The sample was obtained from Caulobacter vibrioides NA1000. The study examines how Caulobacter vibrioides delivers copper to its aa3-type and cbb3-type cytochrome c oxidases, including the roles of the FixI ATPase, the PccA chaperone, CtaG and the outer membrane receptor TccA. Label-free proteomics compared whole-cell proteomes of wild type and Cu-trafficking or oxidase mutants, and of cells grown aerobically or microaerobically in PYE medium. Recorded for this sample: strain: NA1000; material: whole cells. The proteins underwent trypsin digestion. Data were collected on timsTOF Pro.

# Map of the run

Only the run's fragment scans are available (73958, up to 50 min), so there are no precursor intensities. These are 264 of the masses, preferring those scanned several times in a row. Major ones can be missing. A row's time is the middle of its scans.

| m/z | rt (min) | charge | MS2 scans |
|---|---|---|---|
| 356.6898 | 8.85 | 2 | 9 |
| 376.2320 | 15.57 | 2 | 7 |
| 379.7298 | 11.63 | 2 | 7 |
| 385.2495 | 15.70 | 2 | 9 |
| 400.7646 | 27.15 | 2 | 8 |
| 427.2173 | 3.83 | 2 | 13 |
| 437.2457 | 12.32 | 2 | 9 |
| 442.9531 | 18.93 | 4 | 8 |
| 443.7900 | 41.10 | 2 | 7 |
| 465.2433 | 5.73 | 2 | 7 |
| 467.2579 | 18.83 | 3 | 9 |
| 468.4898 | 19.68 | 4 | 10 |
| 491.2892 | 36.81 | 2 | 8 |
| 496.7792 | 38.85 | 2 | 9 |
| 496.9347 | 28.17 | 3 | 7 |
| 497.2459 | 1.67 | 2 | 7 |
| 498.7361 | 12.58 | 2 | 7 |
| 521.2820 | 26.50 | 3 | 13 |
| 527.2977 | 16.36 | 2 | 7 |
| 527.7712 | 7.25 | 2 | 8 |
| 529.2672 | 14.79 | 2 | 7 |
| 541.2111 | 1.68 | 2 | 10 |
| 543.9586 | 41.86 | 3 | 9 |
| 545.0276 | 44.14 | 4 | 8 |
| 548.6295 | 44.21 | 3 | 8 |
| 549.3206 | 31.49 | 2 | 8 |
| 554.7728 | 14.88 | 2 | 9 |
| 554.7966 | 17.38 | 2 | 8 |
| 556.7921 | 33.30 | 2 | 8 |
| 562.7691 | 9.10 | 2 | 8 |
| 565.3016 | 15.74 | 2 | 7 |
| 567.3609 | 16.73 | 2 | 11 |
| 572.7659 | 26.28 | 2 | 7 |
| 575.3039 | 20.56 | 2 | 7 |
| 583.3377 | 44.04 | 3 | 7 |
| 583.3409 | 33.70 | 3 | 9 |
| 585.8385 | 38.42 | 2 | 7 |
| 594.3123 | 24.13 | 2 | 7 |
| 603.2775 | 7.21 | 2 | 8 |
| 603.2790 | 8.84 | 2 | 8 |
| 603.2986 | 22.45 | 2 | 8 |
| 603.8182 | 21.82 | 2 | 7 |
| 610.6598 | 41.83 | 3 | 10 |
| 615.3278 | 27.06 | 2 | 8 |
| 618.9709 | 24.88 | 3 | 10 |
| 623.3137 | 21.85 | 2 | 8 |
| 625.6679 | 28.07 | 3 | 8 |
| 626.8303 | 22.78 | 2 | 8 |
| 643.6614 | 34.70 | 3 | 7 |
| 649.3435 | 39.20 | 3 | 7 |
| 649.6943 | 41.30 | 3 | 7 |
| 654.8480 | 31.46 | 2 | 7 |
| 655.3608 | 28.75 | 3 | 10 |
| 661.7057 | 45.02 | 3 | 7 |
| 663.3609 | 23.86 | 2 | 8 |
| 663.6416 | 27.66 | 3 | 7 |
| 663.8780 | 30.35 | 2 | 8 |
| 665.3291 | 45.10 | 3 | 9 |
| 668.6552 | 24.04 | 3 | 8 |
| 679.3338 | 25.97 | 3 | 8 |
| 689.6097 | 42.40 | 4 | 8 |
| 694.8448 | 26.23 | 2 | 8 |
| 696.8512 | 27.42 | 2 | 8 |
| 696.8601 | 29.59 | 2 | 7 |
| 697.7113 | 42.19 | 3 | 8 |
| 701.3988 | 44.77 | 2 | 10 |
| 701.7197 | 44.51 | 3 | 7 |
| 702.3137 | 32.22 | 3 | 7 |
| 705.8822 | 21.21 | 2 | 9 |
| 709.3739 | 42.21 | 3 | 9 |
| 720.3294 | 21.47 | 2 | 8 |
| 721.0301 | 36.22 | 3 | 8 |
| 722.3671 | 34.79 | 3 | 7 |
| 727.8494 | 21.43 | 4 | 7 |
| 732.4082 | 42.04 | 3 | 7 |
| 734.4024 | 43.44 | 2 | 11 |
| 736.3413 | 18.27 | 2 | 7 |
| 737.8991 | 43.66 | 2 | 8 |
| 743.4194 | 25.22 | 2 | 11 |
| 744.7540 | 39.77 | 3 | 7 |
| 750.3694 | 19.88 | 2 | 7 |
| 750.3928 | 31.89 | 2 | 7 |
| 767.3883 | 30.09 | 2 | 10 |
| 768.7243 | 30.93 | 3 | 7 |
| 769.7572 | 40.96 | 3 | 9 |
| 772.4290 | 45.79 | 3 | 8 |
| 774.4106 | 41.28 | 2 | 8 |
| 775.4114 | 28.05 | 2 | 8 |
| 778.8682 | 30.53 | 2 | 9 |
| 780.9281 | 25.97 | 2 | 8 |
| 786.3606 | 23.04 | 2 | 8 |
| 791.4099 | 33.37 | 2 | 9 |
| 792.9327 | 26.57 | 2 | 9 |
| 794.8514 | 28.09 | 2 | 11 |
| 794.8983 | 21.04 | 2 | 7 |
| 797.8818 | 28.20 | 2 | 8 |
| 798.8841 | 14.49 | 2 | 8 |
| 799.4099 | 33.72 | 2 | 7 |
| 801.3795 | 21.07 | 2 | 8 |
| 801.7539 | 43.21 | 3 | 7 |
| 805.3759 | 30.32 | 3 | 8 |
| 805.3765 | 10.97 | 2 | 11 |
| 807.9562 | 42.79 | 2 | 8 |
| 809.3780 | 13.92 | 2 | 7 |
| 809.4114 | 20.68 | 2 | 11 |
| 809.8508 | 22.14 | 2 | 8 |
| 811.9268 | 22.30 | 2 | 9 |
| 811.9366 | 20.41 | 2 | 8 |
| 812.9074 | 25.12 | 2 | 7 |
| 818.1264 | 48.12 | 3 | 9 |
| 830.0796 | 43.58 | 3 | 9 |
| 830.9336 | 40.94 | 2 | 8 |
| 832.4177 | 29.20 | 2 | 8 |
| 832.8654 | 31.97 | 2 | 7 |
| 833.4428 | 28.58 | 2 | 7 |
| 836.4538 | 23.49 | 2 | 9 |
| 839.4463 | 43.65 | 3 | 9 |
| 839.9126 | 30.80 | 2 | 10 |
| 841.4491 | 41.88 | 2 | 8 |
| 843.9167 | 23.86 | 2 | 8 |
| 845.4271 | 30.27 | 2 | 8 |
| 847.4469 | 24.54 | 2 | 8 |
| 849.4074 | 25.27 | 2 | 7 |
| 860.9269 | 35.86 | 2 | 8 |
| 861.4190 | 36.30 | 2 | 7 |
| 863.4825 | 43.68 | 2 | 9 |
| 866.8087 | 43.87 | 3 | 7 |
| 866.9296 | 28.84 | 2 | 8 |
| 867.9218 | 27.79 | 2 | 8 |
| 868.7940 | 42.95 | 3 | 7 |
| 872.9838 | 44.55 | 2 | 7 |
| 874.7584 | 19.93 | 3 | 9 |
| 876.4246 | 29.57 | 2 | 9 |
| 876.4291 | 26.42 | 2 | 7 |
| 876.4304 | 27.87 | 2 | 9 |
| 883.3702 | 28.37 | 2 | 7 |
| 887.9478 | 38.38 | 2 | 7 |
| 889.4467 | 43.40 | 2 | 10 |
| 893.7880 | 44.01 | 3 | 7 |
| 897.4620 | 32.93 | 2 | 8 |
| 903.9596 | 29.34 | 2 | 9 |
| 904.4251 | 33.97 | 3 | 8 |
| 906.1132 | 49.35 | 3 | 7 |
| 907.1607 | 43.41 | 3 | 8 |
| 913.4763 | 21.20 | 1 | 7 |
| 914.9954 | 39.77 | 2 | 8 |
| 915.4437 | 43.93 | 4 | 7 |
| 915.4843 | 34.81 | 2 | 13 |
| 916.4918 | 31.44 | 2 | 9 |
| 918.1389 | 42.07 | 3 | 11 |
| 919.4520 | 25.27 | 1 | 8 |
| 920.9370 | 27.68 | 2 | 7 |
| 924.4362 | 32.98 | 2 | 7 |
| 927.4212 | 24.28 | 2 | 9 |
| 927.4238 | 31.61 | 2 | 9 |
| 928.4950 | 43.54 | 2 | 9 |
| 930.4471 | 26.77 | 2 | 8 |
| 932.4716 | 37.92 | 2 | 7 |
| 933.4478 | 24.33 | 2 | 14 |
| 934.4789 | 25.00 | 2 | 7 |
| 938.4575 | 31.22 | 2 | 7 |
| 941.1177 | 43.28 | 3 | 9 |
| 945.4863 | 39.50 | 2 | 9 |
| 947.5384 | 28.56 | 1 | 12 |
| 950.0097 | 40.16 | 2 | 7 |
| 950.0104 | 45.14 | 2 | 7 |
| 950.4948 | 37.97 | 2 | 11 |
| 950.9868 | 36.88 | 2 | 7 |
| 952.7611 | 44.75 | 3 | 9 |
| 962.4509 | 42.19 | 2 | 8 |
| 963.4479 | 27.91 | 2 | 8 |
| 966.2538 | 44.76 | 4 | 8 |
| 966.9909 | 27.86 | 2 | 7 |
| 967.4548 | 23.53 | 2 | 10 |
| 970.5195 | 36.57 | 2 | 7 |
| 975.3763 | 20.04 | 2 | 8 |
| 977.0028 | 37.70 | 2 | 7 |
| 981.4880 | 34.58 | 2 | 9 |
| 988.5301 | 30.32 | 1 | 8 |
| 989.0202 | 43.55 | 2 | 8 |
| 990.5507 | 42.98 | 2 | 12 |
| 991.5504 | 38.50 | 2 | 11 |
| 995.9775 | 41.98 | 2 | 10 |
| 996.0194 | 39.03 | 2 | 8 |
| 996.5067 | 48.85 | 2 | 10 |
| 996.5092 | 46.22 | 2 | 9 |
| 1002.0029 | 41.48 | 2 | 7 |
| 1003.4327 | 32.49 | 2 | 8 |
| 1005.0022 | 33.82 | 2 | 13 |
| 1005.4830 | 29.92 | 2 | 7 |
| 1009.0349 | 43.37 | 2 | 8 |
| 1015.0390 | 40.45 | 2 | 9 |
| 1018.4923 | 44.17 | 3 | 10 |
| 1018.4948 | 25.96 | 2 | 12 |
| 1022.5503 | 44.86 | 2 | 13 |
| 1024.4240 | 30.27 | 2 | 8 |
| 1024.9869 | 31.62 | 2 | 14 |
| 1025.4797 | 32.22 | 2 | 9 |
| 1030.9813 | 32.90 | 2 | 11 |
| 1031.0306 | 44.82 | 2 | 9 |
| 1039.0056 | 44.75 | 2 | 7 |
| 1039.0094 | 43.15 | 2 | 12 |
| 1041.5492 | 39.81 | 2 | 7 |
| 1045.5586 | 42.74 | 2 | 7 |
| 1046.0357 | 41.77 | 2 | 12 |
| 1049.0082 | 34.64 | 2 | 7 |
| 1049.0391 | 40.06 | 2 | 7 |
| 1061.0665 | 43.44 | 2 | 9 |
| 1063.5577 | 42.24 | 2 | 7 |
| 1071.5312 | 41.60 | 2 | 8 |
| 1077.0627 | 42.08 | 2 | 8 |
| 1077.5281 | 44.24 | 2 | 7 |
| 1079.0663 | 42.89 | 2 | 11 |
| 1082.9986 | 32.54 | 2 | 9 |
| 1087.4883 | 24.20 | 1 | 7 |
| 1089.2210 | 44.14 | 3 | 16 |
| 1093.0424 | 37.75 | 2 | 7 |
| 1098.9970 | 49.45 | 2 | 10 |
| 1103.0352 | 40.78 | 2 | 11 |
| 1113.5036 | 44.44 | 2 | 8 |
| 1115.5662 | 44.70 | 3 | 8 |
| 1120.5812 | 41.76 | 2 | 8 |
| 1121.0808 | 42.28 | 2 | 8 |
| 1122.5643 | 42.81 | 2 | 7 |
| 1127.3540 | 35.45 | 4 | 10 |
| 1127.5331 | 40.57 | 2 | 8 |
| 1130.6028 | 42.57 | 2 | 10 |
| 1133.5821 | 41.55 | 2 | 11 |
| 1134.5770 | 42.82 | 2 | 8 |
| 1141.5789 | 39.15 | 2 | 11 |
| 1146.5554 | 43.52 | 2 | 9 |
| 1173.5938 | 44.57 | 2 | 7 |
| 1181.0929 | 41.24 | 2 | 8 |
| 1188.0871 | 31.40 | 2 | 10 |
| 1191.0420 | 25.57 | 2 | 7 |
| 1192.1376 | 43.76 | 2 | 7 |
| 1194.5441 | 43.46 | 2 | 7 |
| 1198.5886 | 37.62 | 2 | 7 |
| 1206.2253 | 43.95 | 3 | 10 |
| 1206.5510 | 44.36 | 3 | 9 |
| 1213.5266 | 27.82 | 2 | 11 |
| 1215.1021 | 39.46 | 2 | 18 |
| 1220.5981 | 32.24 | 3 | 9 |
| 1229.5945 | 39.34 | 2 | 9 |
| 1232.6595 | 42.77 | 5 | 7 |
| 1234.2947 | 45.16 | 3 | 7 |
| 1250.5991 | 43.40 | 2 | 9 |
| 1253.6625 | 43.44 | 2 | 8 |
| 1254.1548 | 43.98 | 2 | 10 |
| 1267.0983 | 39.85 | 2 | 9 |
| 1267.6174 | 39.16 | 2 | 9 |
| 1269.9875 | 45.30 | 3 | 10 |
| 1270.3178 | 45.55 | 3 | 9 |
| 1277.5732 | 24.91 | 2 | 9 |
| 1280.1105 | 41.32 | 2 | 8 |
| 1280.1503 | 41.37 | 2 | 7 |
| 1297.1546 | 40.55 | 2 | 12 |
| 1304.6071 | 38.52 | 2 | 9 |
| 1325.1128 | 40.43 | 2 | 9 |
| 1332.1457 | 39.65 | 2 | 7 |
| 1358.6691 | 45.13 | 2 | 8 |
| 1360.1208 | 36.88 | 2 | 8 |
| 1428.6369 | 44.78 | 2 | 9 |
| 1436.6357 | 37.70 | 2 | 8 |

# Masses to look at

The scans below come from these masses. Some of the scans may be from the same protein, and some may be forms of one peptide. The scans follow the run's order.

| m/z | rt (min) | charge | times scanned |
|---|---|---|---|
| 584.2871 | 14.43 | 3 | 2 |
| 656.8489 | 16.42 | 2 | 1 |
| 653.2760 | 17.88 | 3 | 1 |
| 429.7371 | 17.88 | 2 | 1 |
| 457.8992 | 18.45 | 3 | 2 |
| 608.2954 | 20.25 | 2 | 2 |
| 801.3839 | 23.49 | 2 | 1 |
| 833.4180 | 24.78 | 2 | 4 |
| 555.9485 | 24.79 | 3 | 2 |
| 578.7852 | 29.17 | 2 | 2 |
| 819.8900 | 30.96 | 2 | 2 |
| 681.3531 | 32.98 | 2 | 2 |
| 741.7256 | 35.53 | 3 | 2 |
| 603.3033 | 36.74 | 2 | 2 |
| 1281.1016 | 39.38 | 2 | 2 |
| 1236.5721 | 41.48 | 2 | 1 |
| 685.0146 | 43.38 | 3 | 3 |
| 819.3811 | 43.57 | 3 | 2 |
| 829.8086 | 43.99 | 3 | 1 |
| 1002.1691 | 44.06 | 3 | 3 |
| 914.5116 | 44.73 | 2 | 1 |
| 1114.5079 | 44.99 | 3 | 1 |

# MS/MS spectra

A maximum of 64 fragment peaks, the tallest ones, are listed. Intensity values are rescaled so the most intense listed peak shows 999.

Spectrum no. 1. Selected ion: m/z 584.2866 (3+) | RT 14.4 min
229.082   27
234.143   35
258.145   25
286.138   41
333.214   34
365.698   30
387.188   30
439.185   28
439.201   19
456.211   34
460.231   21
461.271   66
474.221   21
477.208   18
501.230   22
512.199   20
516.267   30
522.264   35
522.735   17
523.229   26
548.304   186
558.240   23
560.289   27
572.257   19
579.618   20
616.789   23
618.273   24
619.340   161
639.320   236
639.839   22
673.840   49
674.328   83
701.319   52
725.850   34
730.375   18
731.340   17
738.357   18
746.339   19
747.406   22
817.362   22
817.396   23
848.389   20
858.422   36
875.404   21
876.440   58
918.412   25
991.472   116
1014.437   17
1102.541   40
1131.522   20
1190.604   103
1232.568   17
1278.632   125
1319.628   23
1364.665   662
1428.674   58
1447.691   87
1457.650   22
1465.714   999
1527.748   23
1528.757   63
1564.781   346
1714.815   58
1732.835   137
Ions assigned: {"y2 +SK": 234.143, "y3 +V": 333.214, "y5 +GA": 461.271, "y6 +S": 548.304, "y7 +A": 619.340, "y8 +Q": 747.406, "y9 +E": 876.440, "y10 +D": 991.472, "y11(2+) +K": 560.289, "y12 +A": 1190.604, "y13(2+) +S": 639.320, "y14 +S": 1364.665, "y15 +T": 1465.714, "y16 +V": 1564.781, "y16(3+)": 522.264, "b3 +GEV": 286.138, "b4 +T": 387.188, "b5 +S": 474.221, "b9": 875.404, "y8-17": 730.375, "y9-18": 858.422, "y11-17": 1102.541, "y14-18(2+)": 673.840, "y14-17(2+)": 674.328, "y15-18": 1447.691, "b5-18": 456.211, "b11-17(2+)": 558.240, "b15-17(2+)": 701.319, "a3": 258.145, "internal KDEQ": 501.230}
Best hit: GEVTSSAKDEQASGAVSK
How sure: very strong, 99%
Source protein: Pilus assembly protein CpaD (cpaD, A0A0H3CB87)

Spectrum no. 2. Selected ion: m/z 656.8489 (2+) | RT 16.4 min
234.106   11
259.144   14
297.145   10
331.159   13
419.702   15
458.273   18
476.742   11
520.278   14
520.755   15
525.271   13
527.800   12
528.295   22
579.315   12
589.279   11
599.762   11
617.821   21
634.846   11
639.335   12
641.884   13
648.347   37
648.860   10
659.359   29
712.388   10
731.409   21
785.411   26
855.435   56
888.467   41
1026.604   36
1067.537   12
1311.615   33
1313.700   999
Ions assigned: {"y5": 528.295, "y8 +PTE": 855.435, "b4": 458.273, "b7 +PTE": 785.411, "b10 +GPQ": 1067.537, "y8-17(2+)": 419.702, "b6-17": 639.335, "b10-18(2+)": 525.271, "parent-17(2+)": 648.347}
Best hit: SLTRPTEGPQAR
How sure: strong, 90%
Source protein: Methyltransferase (CCNA_01388, A0A0H3C786)

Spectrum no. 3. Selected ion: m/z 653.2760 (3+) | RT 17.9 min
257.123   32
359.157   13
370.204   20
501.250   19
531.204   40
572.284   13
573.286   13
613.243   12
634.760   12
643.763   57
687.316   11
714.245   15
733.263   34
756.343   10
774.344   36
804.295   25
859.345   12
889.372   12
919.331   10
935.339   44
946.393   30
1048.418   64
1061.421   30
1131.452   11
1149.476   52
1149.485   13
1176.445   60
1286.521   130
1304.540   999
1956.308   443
Ions assigned: none made
Best hit: unassigned
Several fragments fit a peptide of similar m/z: KDDGDSDAMLTH/2 at m/z 652.77, with y2 257.123, b3 359.157, y4 501.250, b5 531.204, y5 572.284, y6 687.316, b7 733.263, y7 774.344, b8 804.295, y8 889.372, b9 935.339, y9 946.393, b10 1048.418, y10 1061.421, b11 1149.476, y11 1176.445

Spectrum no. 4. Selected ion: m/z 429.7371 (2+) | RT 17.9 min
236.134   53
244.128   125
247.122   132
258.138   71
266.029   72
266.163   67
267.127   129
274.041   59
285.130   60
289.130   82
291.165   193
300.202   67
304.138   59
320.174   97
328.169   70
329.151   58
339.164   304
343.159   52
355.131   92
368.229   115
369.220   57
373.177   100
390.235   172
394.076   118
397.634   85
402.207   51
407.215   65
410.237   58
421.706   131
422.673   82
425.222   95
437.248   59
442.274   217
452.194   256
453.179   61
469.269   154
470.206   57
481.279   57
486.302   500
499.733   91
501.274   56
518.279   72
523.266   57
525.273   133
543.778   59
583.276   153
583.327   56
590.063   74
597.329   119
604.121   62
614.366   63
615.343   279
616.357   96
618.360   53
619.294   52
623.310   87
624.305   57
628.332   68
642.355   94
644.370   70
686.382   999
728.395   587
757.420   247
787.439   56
Ions assigned: {"y4": 486.302, "y5 +E": 615.343, "y6 +A": 686.382, "y7 +A": 757.420, "b3 +TAA": 244.128, "b4 +E": 373.177, "y3-17": 368.229, "y4-17": 469.269, "y5-18": 597.329}
Best hit: TAAETPLR
How sure: very strong, 98%
Source protein: Flagellar biosynthetic protein FliP (fliP, Q45980)

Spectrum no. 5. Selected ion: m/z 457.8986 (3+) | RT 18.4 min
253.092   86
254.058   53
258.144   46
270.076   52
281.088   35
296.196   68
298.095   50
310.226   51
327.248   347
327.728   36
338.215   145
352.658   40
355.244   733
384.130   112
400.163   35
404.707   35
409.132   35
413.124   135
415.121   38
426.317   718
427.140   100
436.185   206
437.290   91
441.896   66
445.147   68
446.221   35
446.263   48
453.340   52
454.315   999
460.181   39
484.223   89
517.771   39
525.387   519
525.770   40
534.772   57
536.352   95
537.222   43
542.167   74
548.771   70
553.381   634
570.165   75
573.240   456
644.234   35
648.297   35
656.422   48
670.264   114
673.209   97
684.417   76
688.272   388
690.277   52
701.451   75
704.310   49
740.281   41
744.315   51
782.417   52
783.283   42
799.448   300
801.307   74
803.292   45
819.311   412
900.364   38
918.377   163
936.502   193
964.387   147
Ions assigned: {"y3 +C[+57.0215]EK": 436.185, "y4 +H": 573.240, "y5 +D": 688.272, "y6 +M": 819.311, "y7 +V": 918.377, "b3 +RVV": 355.244, "b4 +V": 454.315, "b5 +V": 553.381, "b6 +M": 684.417, "b7 +D": 799.448, "b8 +H": 936.502, "b9(2+) +C[+57.0215]": 548.771, "y2-18": 258.144, "y5-18": 670.264, "y6-18": 801.307, "y7-18": 900.364, "b3-17": 338.215, "b4-17": 437.290, "b5-17": 536.352, "b7-17": 782.417, "a3": 327.248, "a4": 426.317, "a5": 525.387, "a6": 656.422, "internal DH": 253.092, "internal HC[+57.0215]": 298.095, "internal MDH": 384.130, "internal DHC[+57.0215]": 413.124, "internal HC[+57.0215]E": 427.140, "internal DHC[+57.0215]E": 542.167}
Best hit: RVVVVMDHC[+57.0215]EK
How sure: very strong, 99%
Source protein: Succinyl-CoA:3-ketoacid-coenzyme A transferase subunit B (CCNA_00207, A0A0H3C682)

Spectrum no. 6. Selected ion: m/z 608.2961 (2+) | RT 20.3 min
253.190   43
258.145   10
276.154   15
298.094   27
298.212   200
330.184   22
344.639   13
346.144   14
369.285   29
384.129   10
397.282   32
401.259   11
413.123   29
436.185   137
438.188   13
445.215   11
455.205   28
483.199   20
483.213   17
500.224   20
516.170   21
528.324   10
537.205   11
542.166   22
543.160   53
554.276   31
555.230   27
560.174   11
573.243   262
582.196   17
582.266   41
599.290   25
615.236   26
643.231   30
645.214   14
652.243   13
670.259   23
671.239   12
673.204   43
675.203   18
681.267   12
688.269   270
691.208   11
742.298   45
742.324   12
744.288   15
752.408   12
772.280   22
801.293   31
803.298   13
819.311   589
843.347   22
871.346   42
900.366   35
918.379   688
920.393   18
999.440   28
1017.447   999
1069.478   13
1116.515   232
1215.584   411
Against scan 5, this peptide measures about 156.10 Da lighter. Recurring here: scan 5's y3, y4, y5, y6 and y7. Shifted by that mass: that scan's b4 to 298.212 (b3 here), b5 to 397.282 (b4 here), b6 to 528.324 (b5 here).
Ions assigned: {"y2 +EK": 276.154, "y3 +C[+57.0215]": 436.185, "y4 +H": 573.243, "y5 +D": 688.269, "y5(2+)": 344.639, "y6 +M": 819.311, "y7 +V": 918.379, "y8 +V": 1017.447, "y9 +V": 1116.515, "b3 +VVV": 298.212, "b4 +V": 397.282, "b5 +M": 528.324, "b9": 1069.478, "y2-18": 258.145, "y4-18": 555.230, "y5-18": 670.259, "y5-17": 671.239, "y6-18": 801.293, "y7-18": 900.366, "y8-18": 999.440, "y8-18(2+)": 500.224, "a4": 369.285, "parent-18(2+)": 599.290, "parent": 1215.584, "internal HC[+57.0215]": 298.094, "internal VVM": 330.184, "internal VMD": 346.144, "internal DHC[+57.0215]": 413.123, "internal VMDH": 483.199, "internal DHC[+57.0215]E": 542.166}
Best hit: VVVVMDHC[+57.0215]EK
How sure: very strong, 99%
Source protein: Succinyl-CoA:3-ketoacid-coenzyme A transferase subunit B (CCNA_00207, A0A0H3C682)

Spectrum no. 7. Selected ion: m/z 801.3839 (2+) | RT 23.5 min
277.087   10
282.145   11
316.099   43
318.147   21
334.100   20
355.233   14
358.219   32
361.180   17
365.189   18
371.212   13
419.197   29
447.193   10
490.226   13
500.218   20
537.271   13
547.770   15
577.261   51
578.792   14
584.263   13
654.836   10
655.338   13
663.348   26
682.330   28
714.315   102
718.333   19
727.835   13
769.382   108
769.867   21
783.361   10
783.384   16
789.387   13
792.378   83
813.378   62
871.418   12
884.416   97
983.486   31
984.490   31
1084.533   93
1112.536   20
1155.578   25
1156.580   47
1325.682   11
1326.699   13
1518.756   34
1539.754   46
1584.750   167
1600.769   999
Ions assigned: {"y3 +ADR": 361.180, "y4 +E": 490.226, "y5 +S": 577.261, "y6 +H": 714.315, "y7 +V": 813.378, "y8 +A": 884.416, "y9 +V": 983.486, "y10 +T": 1084.533, "y11 +A": 1155.578, "y13 +GI": 1325.682, "y13(2+)": 663.348, "b2 +EM[+15.9949]": 277.087, "b4 +GI": 447.193, "b7 +ATV": 718.333, "b8 +A": 789.387, "b11 +VHS": 1112.536, "y13-17(2+)": 654.836, "b3-18": 316.099, "b5-18": 500.218, "b11-18(2+)": 547.770, "a4": 419.197, "parent-64(2+)": 769.382, "parent-18(2+)": 792.378, "internal M[+15.9949]GI": 318.147, "y13-17(2+) iso1": 655.338, "y9 iso1": 984.490}
Best hit: EM[+15.9949]GIATVAVHSEADR
How sure: very strong, 99%
Source protein: Biotin carboxylase (CCNA_01961, A0A0H3CAS3)

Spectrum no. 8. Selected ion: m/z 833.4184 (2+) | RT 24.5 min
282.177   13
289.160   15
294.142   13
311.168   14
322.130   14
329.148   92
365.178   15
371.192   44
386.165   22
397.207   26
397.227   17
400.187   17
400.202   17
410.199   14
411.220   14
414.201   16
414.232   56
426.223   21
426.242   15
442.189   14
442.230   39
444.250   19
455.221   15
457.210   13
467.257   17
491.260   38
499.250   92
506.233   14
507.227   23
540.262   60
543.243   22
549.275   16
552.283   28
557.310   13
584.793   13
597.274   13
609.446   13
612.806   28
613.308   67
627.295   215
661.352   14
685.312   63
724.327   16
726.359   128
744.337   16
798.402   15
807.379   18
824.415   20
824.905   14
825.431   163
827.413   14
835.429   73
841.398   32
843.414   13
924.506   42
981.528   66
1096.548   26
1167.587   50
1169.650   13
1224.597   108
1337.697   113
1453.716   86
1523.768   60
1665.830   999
Ions assigned: {"y3 +GGR": 289.160, "y4 +H": 426.223, "y5 +N": 540.262, "y6 +S": 627.295, "y7 +V": 726.359, "y8 +V": 825.431, "y9 +V": 924.506, "y10 +G": 981.528, "y10(2+)": 491.260, "y11 +D": 1096.548, "y12 +A": 1167.587, "y13 +G": 1224.597, "y13(2+)": 612.806, "y14 +I": 1337.697, "y16 +AD": 1523.768, "b4": 329.148, "b5 +I": 442.230, "b6 +G": 499.250, "b8 +AD": 685.312, "b10 +GV": 841.398, "b7-18": 552.283, "b9-18": 724.327, "a5": 414.232, "parent-18(2+)": 824.415, "parent-17(2+)": 824.905, "parent": 1665.830, "internal AADI": 371.192}
Best hit: AAADIGADGVVVSNHGGR
How sure: very strong, 99%
Source protein: L-lactate dehydrogenase (lldD, B8H3Q5)

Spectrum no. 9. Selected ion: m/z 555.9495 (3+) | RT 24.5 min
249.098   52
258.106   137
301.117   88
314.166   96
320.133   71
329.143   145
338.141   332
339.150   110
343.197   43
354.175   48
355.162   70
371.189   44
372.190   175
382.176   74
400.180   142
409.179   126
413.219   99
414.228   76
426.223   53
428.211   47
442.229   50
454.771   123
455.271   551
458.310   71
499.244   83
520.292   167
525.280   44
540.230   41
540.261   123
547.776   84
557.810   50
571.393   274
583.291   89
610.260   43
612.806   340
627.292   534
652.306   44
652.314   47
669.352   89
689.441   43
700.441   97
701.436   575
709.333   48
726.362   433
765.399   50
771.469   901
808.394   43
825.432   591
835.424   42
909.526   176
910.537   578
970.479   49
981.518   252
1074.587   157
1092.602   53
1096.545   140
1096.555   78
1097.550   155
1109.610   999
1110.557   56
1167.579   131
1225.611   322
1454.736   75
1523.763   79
The same neutral mass as scan 8, at another charge and at about the same time. Recurring here: that scan's y6, y7, y8, y10, y11, y12, y13(2+) and y16.
Ions assigned: {"y4": 426.223, "y5 +N": 540.261, "y6 +S": 627.292, "y7 +V": 726.362, "y8 +V": 825.432, "y8(2+)": 413.219, "y10 +GV": 981.518, "y11 +D": 1096.545, "y12 +A": 1167.579, "y13(2+) +G": 612.806, "y14(2+) +I": 669.352, "y16 +AD": 1523.763, "b4": 329.143, "b5 +I": 442.229, "b6 +G": 499.244, "y6-17": 610.260, "y7-17": 709.333, "y8-17": 808.394, "internal AAD": 258.106, "internal AADI": 371.189, "y11 iso1": 1097.550}
Best hit: AAADIGADGVVVSNHGGR
How sure: very strong, 99%
Source protein: L-lactate dehydrogenase (lldD, B8H3Q5)
Likely interfering peptide: AEHAELIAVR/2 at m/z 554.81, with b4 409.179, y4 458.310, y5 571.393, y7 771.469, b8 835.424

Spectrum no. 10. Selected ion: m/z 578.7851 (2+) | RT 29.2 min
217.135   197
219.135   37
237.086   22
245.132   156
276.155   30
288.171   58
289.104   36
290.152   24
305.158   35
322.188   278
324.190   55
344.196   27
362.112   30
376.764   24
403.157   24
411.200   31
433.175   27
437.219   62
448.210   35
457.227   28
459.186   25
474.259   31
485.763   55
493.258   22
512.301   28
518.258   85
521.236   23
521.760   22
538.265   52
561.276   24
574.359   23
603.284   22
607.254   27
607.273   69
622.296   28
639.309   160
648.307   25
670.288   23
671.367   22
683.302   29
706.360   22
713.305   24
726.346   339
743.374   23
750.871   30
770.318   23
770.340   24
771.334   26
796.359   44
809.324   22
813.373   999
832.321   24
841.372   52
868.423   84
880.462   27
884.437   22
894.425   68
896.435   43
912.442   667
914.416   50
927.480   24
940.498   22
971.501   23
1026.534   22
Ions assigned: {"y2 +FR": 322.188, "y3 +D": 437.219, "y4 +T": 538.265, "y5 +T": 639.309, "y6 +S": 726.346, "y7 +S": 813.373, "y8 +V": 912.442, "b2 +MI": 245.132, "b3 +V": 344.196, "b5 +SS": 518.258, "y2-17": 305.158, "y4-17": 521.236, "y7-17": 796.359, "y8-18": 894.425, "y8-17(2+)": 448.210, "a2": 217.135}
Best hit: MIVSSTTDFR
How sure: very strong, 99%
Source protein: L-lactate dehydrogenase (lldD, B8H3Q5)

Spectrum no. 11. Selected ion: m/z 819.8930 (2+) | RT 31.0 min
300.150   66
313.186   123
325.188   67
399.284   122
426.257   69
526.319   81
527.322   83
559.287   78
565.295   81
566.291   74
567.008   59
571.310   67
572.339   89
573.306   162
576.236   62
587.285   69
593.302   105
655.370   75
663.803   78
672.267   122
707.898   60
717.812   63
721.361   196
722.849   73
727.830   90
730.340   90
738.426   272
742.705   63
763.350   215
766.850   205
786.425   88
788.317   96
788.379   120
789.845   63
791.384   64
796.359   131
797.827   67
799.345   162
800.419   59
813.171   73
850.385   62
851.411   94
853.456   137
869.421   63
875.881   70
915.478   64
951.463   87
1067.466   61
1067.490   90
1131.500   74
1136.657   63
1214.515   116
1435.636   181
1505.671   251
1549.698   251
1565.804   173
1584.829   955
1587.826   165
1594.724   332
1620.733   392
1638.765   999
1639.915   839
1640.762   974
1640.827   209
Ions assigned: {"y5": 593.302, "y7 +GA": 721.361, "y12(2+)": 663.803, "y13(2+) +Q": 727.830, "y14(2+) +A": 763.350, "b3 +IAQ": 313.186, "b5 +LM[+15.9949]": 573.306}
Best hit: IAQLM[+15.9949]DTEGAEFAAR
How sure: strong, 90%
Source protein: Enoyl-CoA hydratase (CCNA_00401, A0A0H3C585)

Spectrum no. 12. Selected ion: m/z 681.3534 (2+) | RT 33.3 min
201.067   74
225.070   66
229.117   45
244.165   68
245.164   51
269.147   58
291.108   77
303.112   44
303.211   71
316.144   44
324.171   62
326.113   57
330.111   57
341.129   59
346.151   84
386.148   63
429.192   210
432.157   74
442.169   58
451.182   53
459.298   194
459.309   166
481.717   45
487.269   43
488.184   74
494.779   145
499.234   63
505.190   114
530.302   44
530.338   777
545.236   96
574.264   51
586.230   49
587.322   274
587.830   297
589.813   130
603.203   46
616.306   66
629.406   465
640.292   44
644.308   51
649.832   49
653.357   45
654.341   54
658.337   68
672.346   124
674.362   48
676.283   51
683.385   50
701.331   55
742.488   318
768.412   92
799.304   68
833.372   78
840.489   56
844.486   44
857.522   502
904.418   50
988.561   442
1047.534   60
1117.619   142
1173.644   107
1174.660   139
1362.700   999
Ions assigned: {"y2 +KR": 303.211, "y4 +GV": 459.309, "y5 +A": 530.338, "y6 +V": 629.406, "y7 +L": 742.488, "y8 +D": 857.522, "y9 +M": 988.561, "y9(2+)": 494.779, "y10(2+) +A": 530.302, "y12 +GG": 1173.644, "y12(2+)": 587.322, "b4": 303.112, "b6 +AM": 505.190, "y8-17": 840.489, "parent-18(2+)": 672.346, "internal DL": 229.117}
Best hit: GMGGAMDLVAGVKR
How sure: very strong, 99%
Source protein: Succinyl-CoA:3-ketoacid-coenzyme A transferase subunit B (CCNA_00207, A0A0H3C682)

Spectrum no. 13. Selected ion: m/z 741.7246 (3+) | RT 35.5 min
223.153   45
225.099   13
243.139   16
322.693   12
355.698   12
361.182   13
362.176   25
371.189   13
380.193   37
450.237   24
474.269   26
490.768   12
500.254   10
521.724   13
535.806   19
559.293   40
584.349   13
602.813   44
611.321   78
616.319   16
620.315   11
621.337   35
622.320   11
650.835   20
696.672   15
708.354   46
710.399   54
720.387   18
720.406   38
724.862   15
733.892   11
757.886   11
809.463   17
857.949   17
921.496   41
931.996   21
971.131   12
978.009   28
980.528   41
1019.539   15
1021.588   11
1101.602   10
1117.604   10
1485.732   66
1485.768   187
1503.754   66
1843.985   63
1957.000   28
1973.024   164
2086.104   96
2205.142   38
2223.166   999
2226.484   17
Ions assigned: {"y3 +GER": 361.182, "y4 +L": 474.269, "y5 +H": 611.321, "y6 +V": 710.399, "y6(2+)": 355.698, "y7 +V": 809.463, "y9 +GN": 980.528, "y9(2+)": 490.768, "y10 +H": 1117.604, "y10(2+)": 559.293, "y11(2+) +S": 602.813, "y14 +IAD": 1503.754, "y17 +LQV": 1843.985, "y18 +E": 1973.024, "y19 +I": 2086.104, "b3 +HIE": 380.193, "b5 +LQ": 621.337, "b6 +V": 720.406, "b9 +IAD": 1019.539, "b11(2+) +SH": 622.320, "b12(2+) +G": 650.835, "b17(2+)": 931.996, "y14-18": 1485.768, "y18-18(2+)": 978.009, "b3-18": 362.176, "a2": 223.153, "parent": 2223.166, "internal SH": 225.099}
Best hit: HIELQVIADSHGNVVHLGER
How sure: very strong, 99%
Source protein: Biotin carboxylase (CCNA_01961, A0A0H3CAS3)

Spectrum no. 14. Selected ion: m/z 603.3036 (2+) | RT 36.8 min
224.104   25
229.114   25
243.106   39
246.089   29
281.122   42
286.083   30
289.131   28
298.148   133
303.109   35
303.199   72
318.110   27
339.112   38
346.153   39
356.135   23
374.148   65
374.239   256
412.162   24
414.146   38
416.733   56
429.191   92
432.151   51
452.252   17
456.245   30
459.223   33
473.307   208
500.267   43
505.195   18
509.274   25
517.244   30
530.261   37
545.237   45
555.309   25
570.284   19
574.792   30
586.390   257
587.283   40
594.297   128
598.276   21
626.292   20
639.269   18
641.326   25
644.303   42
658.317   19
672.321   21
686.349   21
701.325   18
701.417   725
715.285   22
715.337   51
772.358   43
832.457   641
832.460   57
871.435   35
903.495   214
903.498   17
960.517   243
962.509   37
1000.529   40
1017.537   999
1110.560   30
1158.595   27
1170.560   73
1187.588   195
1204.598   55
Relative to scan 12, the neutral mass is about 156.10 Da lighter. Recurring here: that scan's b4 and b6. Moved by the same mass: that scan's y5 to 374.239 (y4 here), y6 to 473.307 (y5 here), y7 to 586.390 (y6 here), y8 to 701.417 (y7 here), y9 to 832.460 (y8 here).
Ions assigned: {"y3 +GVK": 303.199, "y4 +A": 374.239, "y5 +V": 473.307, "y6 +L": 586.390, "y7 +D": 701.417, "y8 +M": 832.460, "y8(2+)": 416.733, "y9 +A": 903.498, "y9(2+)": 452.252, "y10 +G": 960.517, "y11 +G": 1017.537, "y11(2+)": 509.274, "y12(2+) +M": 574.792, "b3 +GMG": 246.089, "b4 +G": 303.109, "b5 +A": 374.148, "b6 +M": 505.195, "y11-18(2+)": 500.267, "b5-18": 356.135, "b8-18": 715.285, "a5": 346.153, "parent-18(2+)": 594.297, "internal AMD": 318.110, "internal MDLV": 459.223}
Best hit: GMGGAMDLVAGVK
How sure: very strong, 99%
Source protein: Succinyl-CoA:3-ketoacid-coenzyme A transferase subunit B (CCNA_00207, A0A0H3C682)

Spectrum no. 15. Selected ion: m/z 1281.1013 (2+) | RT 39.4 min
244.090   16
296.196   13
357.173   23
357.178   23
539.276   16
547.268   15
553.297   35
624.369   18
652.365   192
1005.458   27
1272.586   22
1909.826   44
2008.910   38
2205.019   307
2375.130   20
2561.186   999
Ions assigned: {"y5": 547.268, "y19": 1909.826, "y20 +V": 2008.910, "y22 +PV": 2205.019, "y24 +GI": 2375.130, "b3 +DAG": 244.090, "b4 +I": 357.178, "b6 +PV": 553.297, "b7 +V": 652.365, "y9-18": 1005.458, "a7": 624.369, "parent-17(2+)": 1272.586, "parent": 2561.186, "internal PVV": 296.196}
Best hit: DAGIPVVPGSDGGVSTEEEAFEAAEK
How sure: weak, 60%
Source protein: Biotin carboxylase (CCNA_01961, A0A0H3CAS3), if the peptide is right

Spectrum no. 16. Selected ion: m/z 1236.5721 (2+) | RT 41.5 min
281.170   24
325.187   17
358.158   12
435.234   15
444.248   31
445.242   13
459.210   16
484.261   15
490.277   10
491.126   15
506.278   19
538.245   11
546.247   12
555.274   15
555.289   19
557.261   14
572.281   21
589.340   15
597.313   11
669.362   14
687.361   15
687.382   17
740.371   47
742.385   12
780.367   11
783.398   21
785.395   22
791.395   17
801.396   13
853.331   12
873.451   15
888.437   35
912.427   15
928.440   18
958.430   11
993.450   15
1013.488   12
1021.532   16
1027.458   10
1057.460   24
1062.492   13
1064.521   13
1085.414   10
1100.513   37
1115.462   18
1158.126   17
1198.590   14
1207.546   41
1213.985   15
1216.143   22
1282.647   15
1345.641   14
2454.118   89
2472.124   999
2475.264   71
Ions assigned: {"y3 +M[+15.9949]IR": 435.234, "y4 +A": 506.278, "y6 +SF": 740.371, "y9 +SAD": 1013.488, "y10 +S": 1100.513, "b4": 444.248, "b7 +ELD": 801.396, "b8 +S": 888.437, "b10 +SS": 1062.492, "b3-18": 325.187, "b5-18": 555.274, "b7-18": 783.398, "b9-17": 958.430, "b11-18": 1207.546, "parent": 2472.124}
Best hit: QTITELDSSSYFSSADSFAM[+15.9949]IR
How sure: strong, 90%
Source protein: Succinyl-CoA:3-ketoacid-coenzyme A transferase subunit B (CCNA_00207, A0A0H3C682)

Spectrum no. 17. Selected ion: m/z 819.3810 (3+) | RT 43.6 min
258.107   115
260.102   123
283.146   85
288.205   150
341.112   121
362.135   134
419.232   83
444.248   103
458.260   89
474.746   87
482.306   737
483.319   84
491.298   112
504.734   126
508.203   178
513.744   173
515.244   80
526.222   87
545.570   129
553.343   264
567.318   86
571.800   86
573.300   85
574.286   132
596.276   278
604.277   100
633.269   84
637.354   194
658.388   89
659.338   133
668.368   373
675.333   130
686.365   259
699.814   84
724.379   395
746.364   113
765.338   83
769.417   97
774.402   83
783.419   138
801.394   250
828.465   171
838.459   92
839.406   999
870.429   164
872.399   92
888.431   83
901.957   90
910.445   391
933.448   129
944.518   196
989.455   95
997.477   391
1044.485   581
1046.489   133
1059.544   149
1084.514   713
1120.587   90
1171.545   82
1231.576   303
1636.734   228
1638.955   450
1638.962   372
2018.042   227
Compared with scan 16, this peptide measures about 16.01 Da lighter. Shared peaks include that scan's b4, b7 and b8. Shifted by that mass: scan 16's y6 to 724.379, y9 to 997.477, y10 to 1084.514.
Ions assigned: {"y2 +IR": 288.205, "y5 +FAM": 637.354, "y6 +S": 724.379, "y7 +D": 839.406, "y8 +A": 910.445, "y9 +S": 997.477, "y10 +S": 1084.514, "y11 +F": 1231.576, "b4": 444.248, "b6 +EL": 686.365, "b7 +D": 801.394, "b8 +S": 888.431, "b6-18": 668.368, "b8-18": 870.429, "b10-18": 1044.485}
Best hit: QTITELDSSSYFSSADSFAMIR
How sure: very strong, 99%
Source protein: Succinyl-CoA:3-ketoacid-coenzyme A transferase subunit B (CCNA_00207, A0A0H3C682)

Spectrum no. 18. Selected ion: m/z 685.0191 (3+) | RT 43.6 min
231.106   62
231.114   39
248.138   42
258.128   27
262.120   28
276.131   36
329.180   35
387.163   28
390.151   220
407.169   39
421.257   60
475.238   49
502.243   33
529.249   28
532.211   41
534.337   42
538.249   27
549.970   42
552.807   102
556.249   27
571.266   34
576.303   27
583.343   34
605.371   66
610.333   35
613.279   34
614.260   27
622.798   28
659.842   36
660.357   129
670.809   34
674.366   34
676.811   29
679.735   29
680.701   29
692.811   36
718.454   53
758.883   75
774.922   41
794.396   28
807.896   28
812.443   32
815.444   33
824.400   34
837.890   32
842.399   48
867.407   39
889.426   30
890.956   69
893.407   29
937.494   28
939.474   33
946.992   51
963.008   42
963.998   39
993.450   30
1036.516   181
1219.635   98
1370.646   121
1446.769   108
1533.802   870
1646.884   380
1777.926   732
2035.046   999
Ions assigned: {"y3 +FVR": 421.257, "y4 +L": 534.337, "y5 +A": 605.371, "y6 +L": 718.454, "y9(2+) +RDD": 552.807, "y10 +D": 1219.635, "y10(2+)": 610.333, "y12 +QV": 1446.769, "y13 +S": 1533.802, "y14 +L": 1646.884, "y15 +M": 1777.926, "y16(2+) +F": 963.008, "b2 +QF": 276.131, "b3 +M": 407.169, "y13-17(2+)": 758.883, "y14-17(2+)": 815.444, "b2-18": 258.128, "b3-17": 390.151, "b4-18": 502.243, "b14-18(2+)": 807.896, "a2": 248.138, "internal LSQ": 329.180, "internal DRD": 387.163}
Best hit: QFMLSQVDRDDLALFVR
How sure: very strong, 99%
Source protein: Flagellar biosynthetic protein FliP (fliP, Q45980)

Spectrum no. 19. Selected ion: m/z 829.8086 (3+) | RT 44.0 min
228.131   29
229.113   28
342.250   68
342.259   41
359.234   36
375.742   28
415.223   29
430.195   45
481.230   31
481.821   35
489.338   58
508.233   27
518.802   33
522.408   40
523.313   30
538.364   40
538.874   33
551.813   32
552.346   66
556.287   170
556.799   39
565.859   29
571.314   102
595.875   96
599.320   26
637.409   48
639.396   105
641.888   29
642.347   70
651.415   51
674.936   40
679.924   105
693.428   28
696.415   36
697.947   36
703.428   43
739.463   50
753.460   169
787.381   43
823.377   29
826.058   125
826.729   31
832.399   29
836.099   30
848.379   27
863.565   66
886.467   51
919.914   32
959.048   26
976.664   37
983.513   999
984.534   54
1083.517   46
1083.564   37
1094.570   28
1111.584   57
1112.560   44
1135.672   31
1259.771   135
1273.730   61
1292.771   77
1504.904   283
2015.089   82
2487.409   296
Ions assigned: {"y3 +LAR": 359.234, "y5 +PD": 571.314, "y7 +DT": 787.381, "y8 +V": 886.467, "y9 +P": 983.513, "y10 +Q": 1111.584, "y10(2+)": 556.287, "b6": 552.346, "b7 +V": 651.415, "b9 +LV": 863.565, "b10 +L": 976.664, "b11(2+) +V": 538.364, "b12(2+) +D": 595.875, "b13(2+) +S": 639.396, "b15 +VQ": 1504.904, "b19(2+)": 959.048, "b13-18": 1259.771, "b14-18(2+)": 679.924, "parent": 2487.409, "internal VQ": 228.131}
Best hit: VLKPGGVLVLVDSVQPVDTPDLAR
How sure: very strong, 99%
Source protein: Methyltransferase (CCNA_01388, A0A0H3C786)

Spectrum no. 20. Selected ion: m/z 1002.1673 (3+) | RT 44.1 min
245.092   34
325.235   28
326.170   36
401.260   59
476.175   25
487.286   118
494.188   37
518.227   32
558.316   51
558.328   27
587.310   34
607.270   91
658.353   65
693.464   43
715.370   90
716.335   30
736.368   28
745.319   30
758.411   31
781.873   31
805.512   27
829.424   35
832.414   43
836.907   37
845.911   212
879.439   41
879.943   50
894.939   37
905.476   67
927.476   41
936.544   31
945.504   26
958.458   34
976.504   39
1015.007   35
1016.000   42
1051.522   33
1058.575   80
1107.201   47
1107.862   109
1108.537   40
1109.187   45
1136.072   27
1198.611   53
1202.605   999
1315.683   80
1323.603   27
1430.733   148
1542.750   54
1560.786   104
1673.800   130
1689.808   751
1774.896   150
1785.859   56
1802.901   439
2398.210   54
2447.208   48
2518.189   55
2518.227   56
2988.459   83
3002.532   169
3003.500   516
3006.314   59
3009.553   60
Ions assigned: {"y5": 487.286, "y6 +A": 558.328, "y8 +EA": 758.411, "y9 +F": 905.476, "y10 +A": 976.504, "y12 +PE": 1202.605, "y13 +L": 1315.683, "y13(2+)": 658.353, "y22": 2398.210, "b5": 494.188, "b6 +I": 607.270, "b8 +KP": 832.414, "b9 +L": 945.504, "b10 +L": 1058.575, "b11(2+) +D": 587.310, "b13(2+) +QQ": 715.370, "b14 +M": 1560.786, "b15 +E": 1689.808, "b16 +L": 1802.901, "b18(2+) +PE": 1015.007, "b22": 2447.208, "b23 +A": 2518.227, "b5-18": 476.175, "b9-18": 927.476, "b14-18": 1542.750, "b15-17(2+)": 836.907, "b16-17": 1785.859, "a16": 1774.896}
Best hit: SYDAGIKPLLDQQMELPEAFEAASGPVK
How sure: very strong, 99%
Source protein: Flagellar biosynthetic protein FliP (fliP, Q45980)

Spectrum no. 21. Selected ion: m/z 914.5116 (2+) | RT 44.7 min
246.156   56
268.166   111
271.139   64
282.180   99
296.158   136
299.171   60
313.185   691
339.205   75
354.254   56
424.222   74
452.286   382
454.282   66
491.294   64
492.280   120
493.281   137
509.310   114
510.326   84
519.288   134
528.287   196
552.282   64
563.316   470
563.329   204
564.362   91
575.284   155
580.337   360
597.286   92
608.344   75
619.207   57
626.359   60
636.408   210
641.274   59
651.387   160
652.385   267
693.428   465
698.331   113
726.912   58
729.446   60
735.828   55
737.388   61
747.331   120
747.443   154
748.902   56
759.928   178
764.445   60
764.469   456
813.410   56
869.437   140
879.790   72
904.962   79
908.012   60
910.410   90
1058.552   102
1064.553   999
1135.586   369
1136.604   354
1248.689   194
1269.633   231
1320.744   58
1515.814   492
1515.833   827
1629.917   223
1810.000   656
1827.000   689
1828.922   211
Ions assigned: {"y2 +AR": 246.156, "y5 +GMY": 597.286, "y6 +T": 698.331, "y10": 1064.553, "y11 +A": 1135.586, "y12 +L": 1248.689, "y15 +PVA": 1515.833, "b3 +QAL": 313.185, "b5 +PV": 509.310, "b6 +A": 580.337, "b7 +L": 693.428, "b8 +A": 764.469, "b3-17": 296.158, "b5-18": 491.294, "b5-17": 492.280, "b6-17": 563.316, "b8-17": 747.443, "internal PVA": 268.166, "internal ALP": 282.180, "internal PVALA": 452.286}
Best hit: QALPVALAPVGLTGMYAR
How sure: strong, 90%
Source protein: L-lactate dehydrogenase (lldD, B8H3Q5)

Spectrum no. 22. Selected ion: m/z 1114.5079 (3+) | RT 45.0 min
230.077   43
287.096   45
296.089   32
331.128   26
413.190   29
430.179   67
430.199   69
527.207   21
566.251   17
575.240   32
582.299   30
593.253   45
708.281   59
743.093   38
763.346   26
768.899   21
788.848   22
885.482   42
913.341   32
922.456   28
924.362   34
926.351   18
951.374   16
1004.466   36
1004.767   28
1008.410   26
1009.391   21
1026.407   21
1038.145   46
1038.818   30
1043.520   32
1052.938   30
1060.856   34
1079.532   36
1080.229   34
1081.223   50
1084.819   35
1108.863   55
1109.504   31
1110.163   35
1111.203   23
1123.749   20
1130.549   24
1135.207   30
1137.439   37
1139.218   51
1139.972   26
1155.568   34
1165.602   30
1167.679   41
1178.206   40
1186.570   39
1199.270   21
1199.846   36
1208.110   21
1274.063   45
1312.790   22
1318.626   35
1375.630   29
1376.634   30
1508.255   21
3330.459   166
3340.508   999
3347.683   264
Ions assigned: {"y22(2+)": 1186.570, "b2 +DN": 230.077, "b3 +T": 331.128, "b4 +V": 430.199, "b5 +Y": 593.253, "b6 +D": 708.281, "b9 +NFG": 1026.407, "b5-18": 575.240, "b8-18": 951.374, "b9-18": 1008.410, "b9-17": 1009.391, "parent": 3340.508}
Best hit: DNTVYDNFGC[+57.0215]AMAANIAAQVANPEDLM[+15.9949]RPR with an M+1 precursor
How sure: very weak, 30%
Lower-ranked matches: DNTVYDNFGC[+57.0215]AM[+15.9949]AANIAAQVANPEDLMRPR with an M+1 precursor (very weak, 30%)
Source protein: Pilus assembly protein CpaD (cpaD, A0A0H3CB87), if the peptide is right

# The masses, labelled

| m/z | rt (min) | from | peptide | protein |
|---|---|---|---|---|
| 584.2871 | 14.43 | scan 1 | GEVTSSAKDEQASGAVSK | cpaD |
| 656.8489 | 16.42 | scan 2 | SLTRPTEGPQAR | Methyltransferase (A0A0H3C786) |
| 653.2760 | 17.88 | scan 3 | unknown | - |
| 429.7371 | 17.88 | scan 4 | TAAETPLR | fliP |
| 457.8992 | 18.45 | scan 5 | RVVVVMDHC[+57.0215]EK | Succinyl-CoA:3-ketoacid-coenzyme A transferase subunit B (A0A0H3C682) |
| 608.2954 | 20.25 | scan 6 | VVVVMDHC[+57.0215]EK | Succinyl-CoA:3-ketoacid-coenzyme A transferase subunit B (A0A0H3C682) |
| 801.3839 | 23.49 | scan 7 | EM[+15.9949]GIATVAVHSEADR | Biotin carboxylase (A0A0H3CAS3) |
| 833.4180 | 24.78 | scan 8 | AAADIGADGVVVSNHGGR | lldD |
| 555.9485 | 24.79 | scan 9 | AAADIGADGVVVSNHGGR | lldD |
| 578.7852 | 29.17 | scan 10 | MIVSSTTDFR | lldD |
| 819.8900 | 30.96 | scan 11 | IAQLM[+15.9949]DTEGAEFAAR | Enoyl-CoA hydratase (A0A0H3C585) |
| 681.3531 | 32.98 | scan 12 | GMGGAMDLVAGVKR | Succinyl-CoA:3-ketoacid-coenzyme A transferase subunit B (A0A0H3C682) |
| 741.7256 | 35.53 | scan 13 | HIELQVIADSHGNVVHLGER | Biotin carboxylase (A0A0H3CAS3) |
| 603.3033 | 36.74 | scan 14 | GMGGAMDLVAGVK | Succinyl-CoA:3-ketoacid-coenzyme A transferase subunit B (A0A0H3C682) |
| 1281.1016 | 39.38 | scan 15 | DAGIPVVPGSDGGVSTEEEAFEAAEK (uncertain) | Biotin carboxylase (A0A0H3CAS3), if the peptide is right |
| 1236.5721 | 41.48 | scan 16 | QTITELDSSSYFSSADSFAM[+15.9949]IR | Succinyl-CoA:3-ketoacid-coenzyme A transferase subunit B (A0A0H3C682) |
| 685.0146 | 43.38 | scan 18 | QFMLSQVDRDDLALFVR | fliP |
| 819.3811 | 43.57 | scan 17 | QTITELDSSSYFSSADSFAMIR | Succinyl-CoA:3-ketoacid-coenzyme A transferase subunit B (A0A0H3C682) |
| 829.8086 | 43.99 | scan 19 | VLKPGGVLVLVDSVQPVDTPDLAR | Methyltransferase (A0A0H3C786) |
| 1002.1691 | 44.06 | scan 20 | SYDAGIKPLLDQQMELPEAFEAASGPVK | fliP |
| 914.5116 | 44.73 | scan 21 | QALPVALAPVGLTGMYAR | lldD |
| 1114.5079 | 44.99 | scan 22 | DNTVYDNFGC[+57.0215]AMAANIAAQVANPEDLM[+15.9949]RPR with an M+1 precursor (only a guess) | cpaD, if the peptide is right |

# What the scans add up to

- Scans 2 and 19: 2 peptides of Methyltransferase (CCNA_01388, A0A0H3C786). These scans cover residues 40-51 and 280-303 of its 355 residues.
- Scans 4, 18 and 20: 3 peptides of Flagellar biosynthetic protein FliP (fliP, Q45980). These scans cover residues 125-169 and 178-185 of its 266 residues.
- Scans 5, 6, 12, 14, 16 and 17: 5 peptides of Succinyl-CoA:3-ketoacid-coenzyme A transferase subunit B (CCNA_00207, A0A0H3C682). These scans cover residues 72-93 and 125-148 of its 213 residues.
- Scans 7 and 13: 2 peptides of Biotin carboxylase (CCNA_01961, A0A0H3CAS3). These scans cover residues 23-37 and 208-227 of its 448 residues. Scan 15 may belong here too.
- Scans 8, 9, 10 and 21: 3 peptides of L-lactate dehydrogenase (lldD, B8H3Q5). These scans cover residues 1-10, 69-86 and 261-278 of its 383 residues.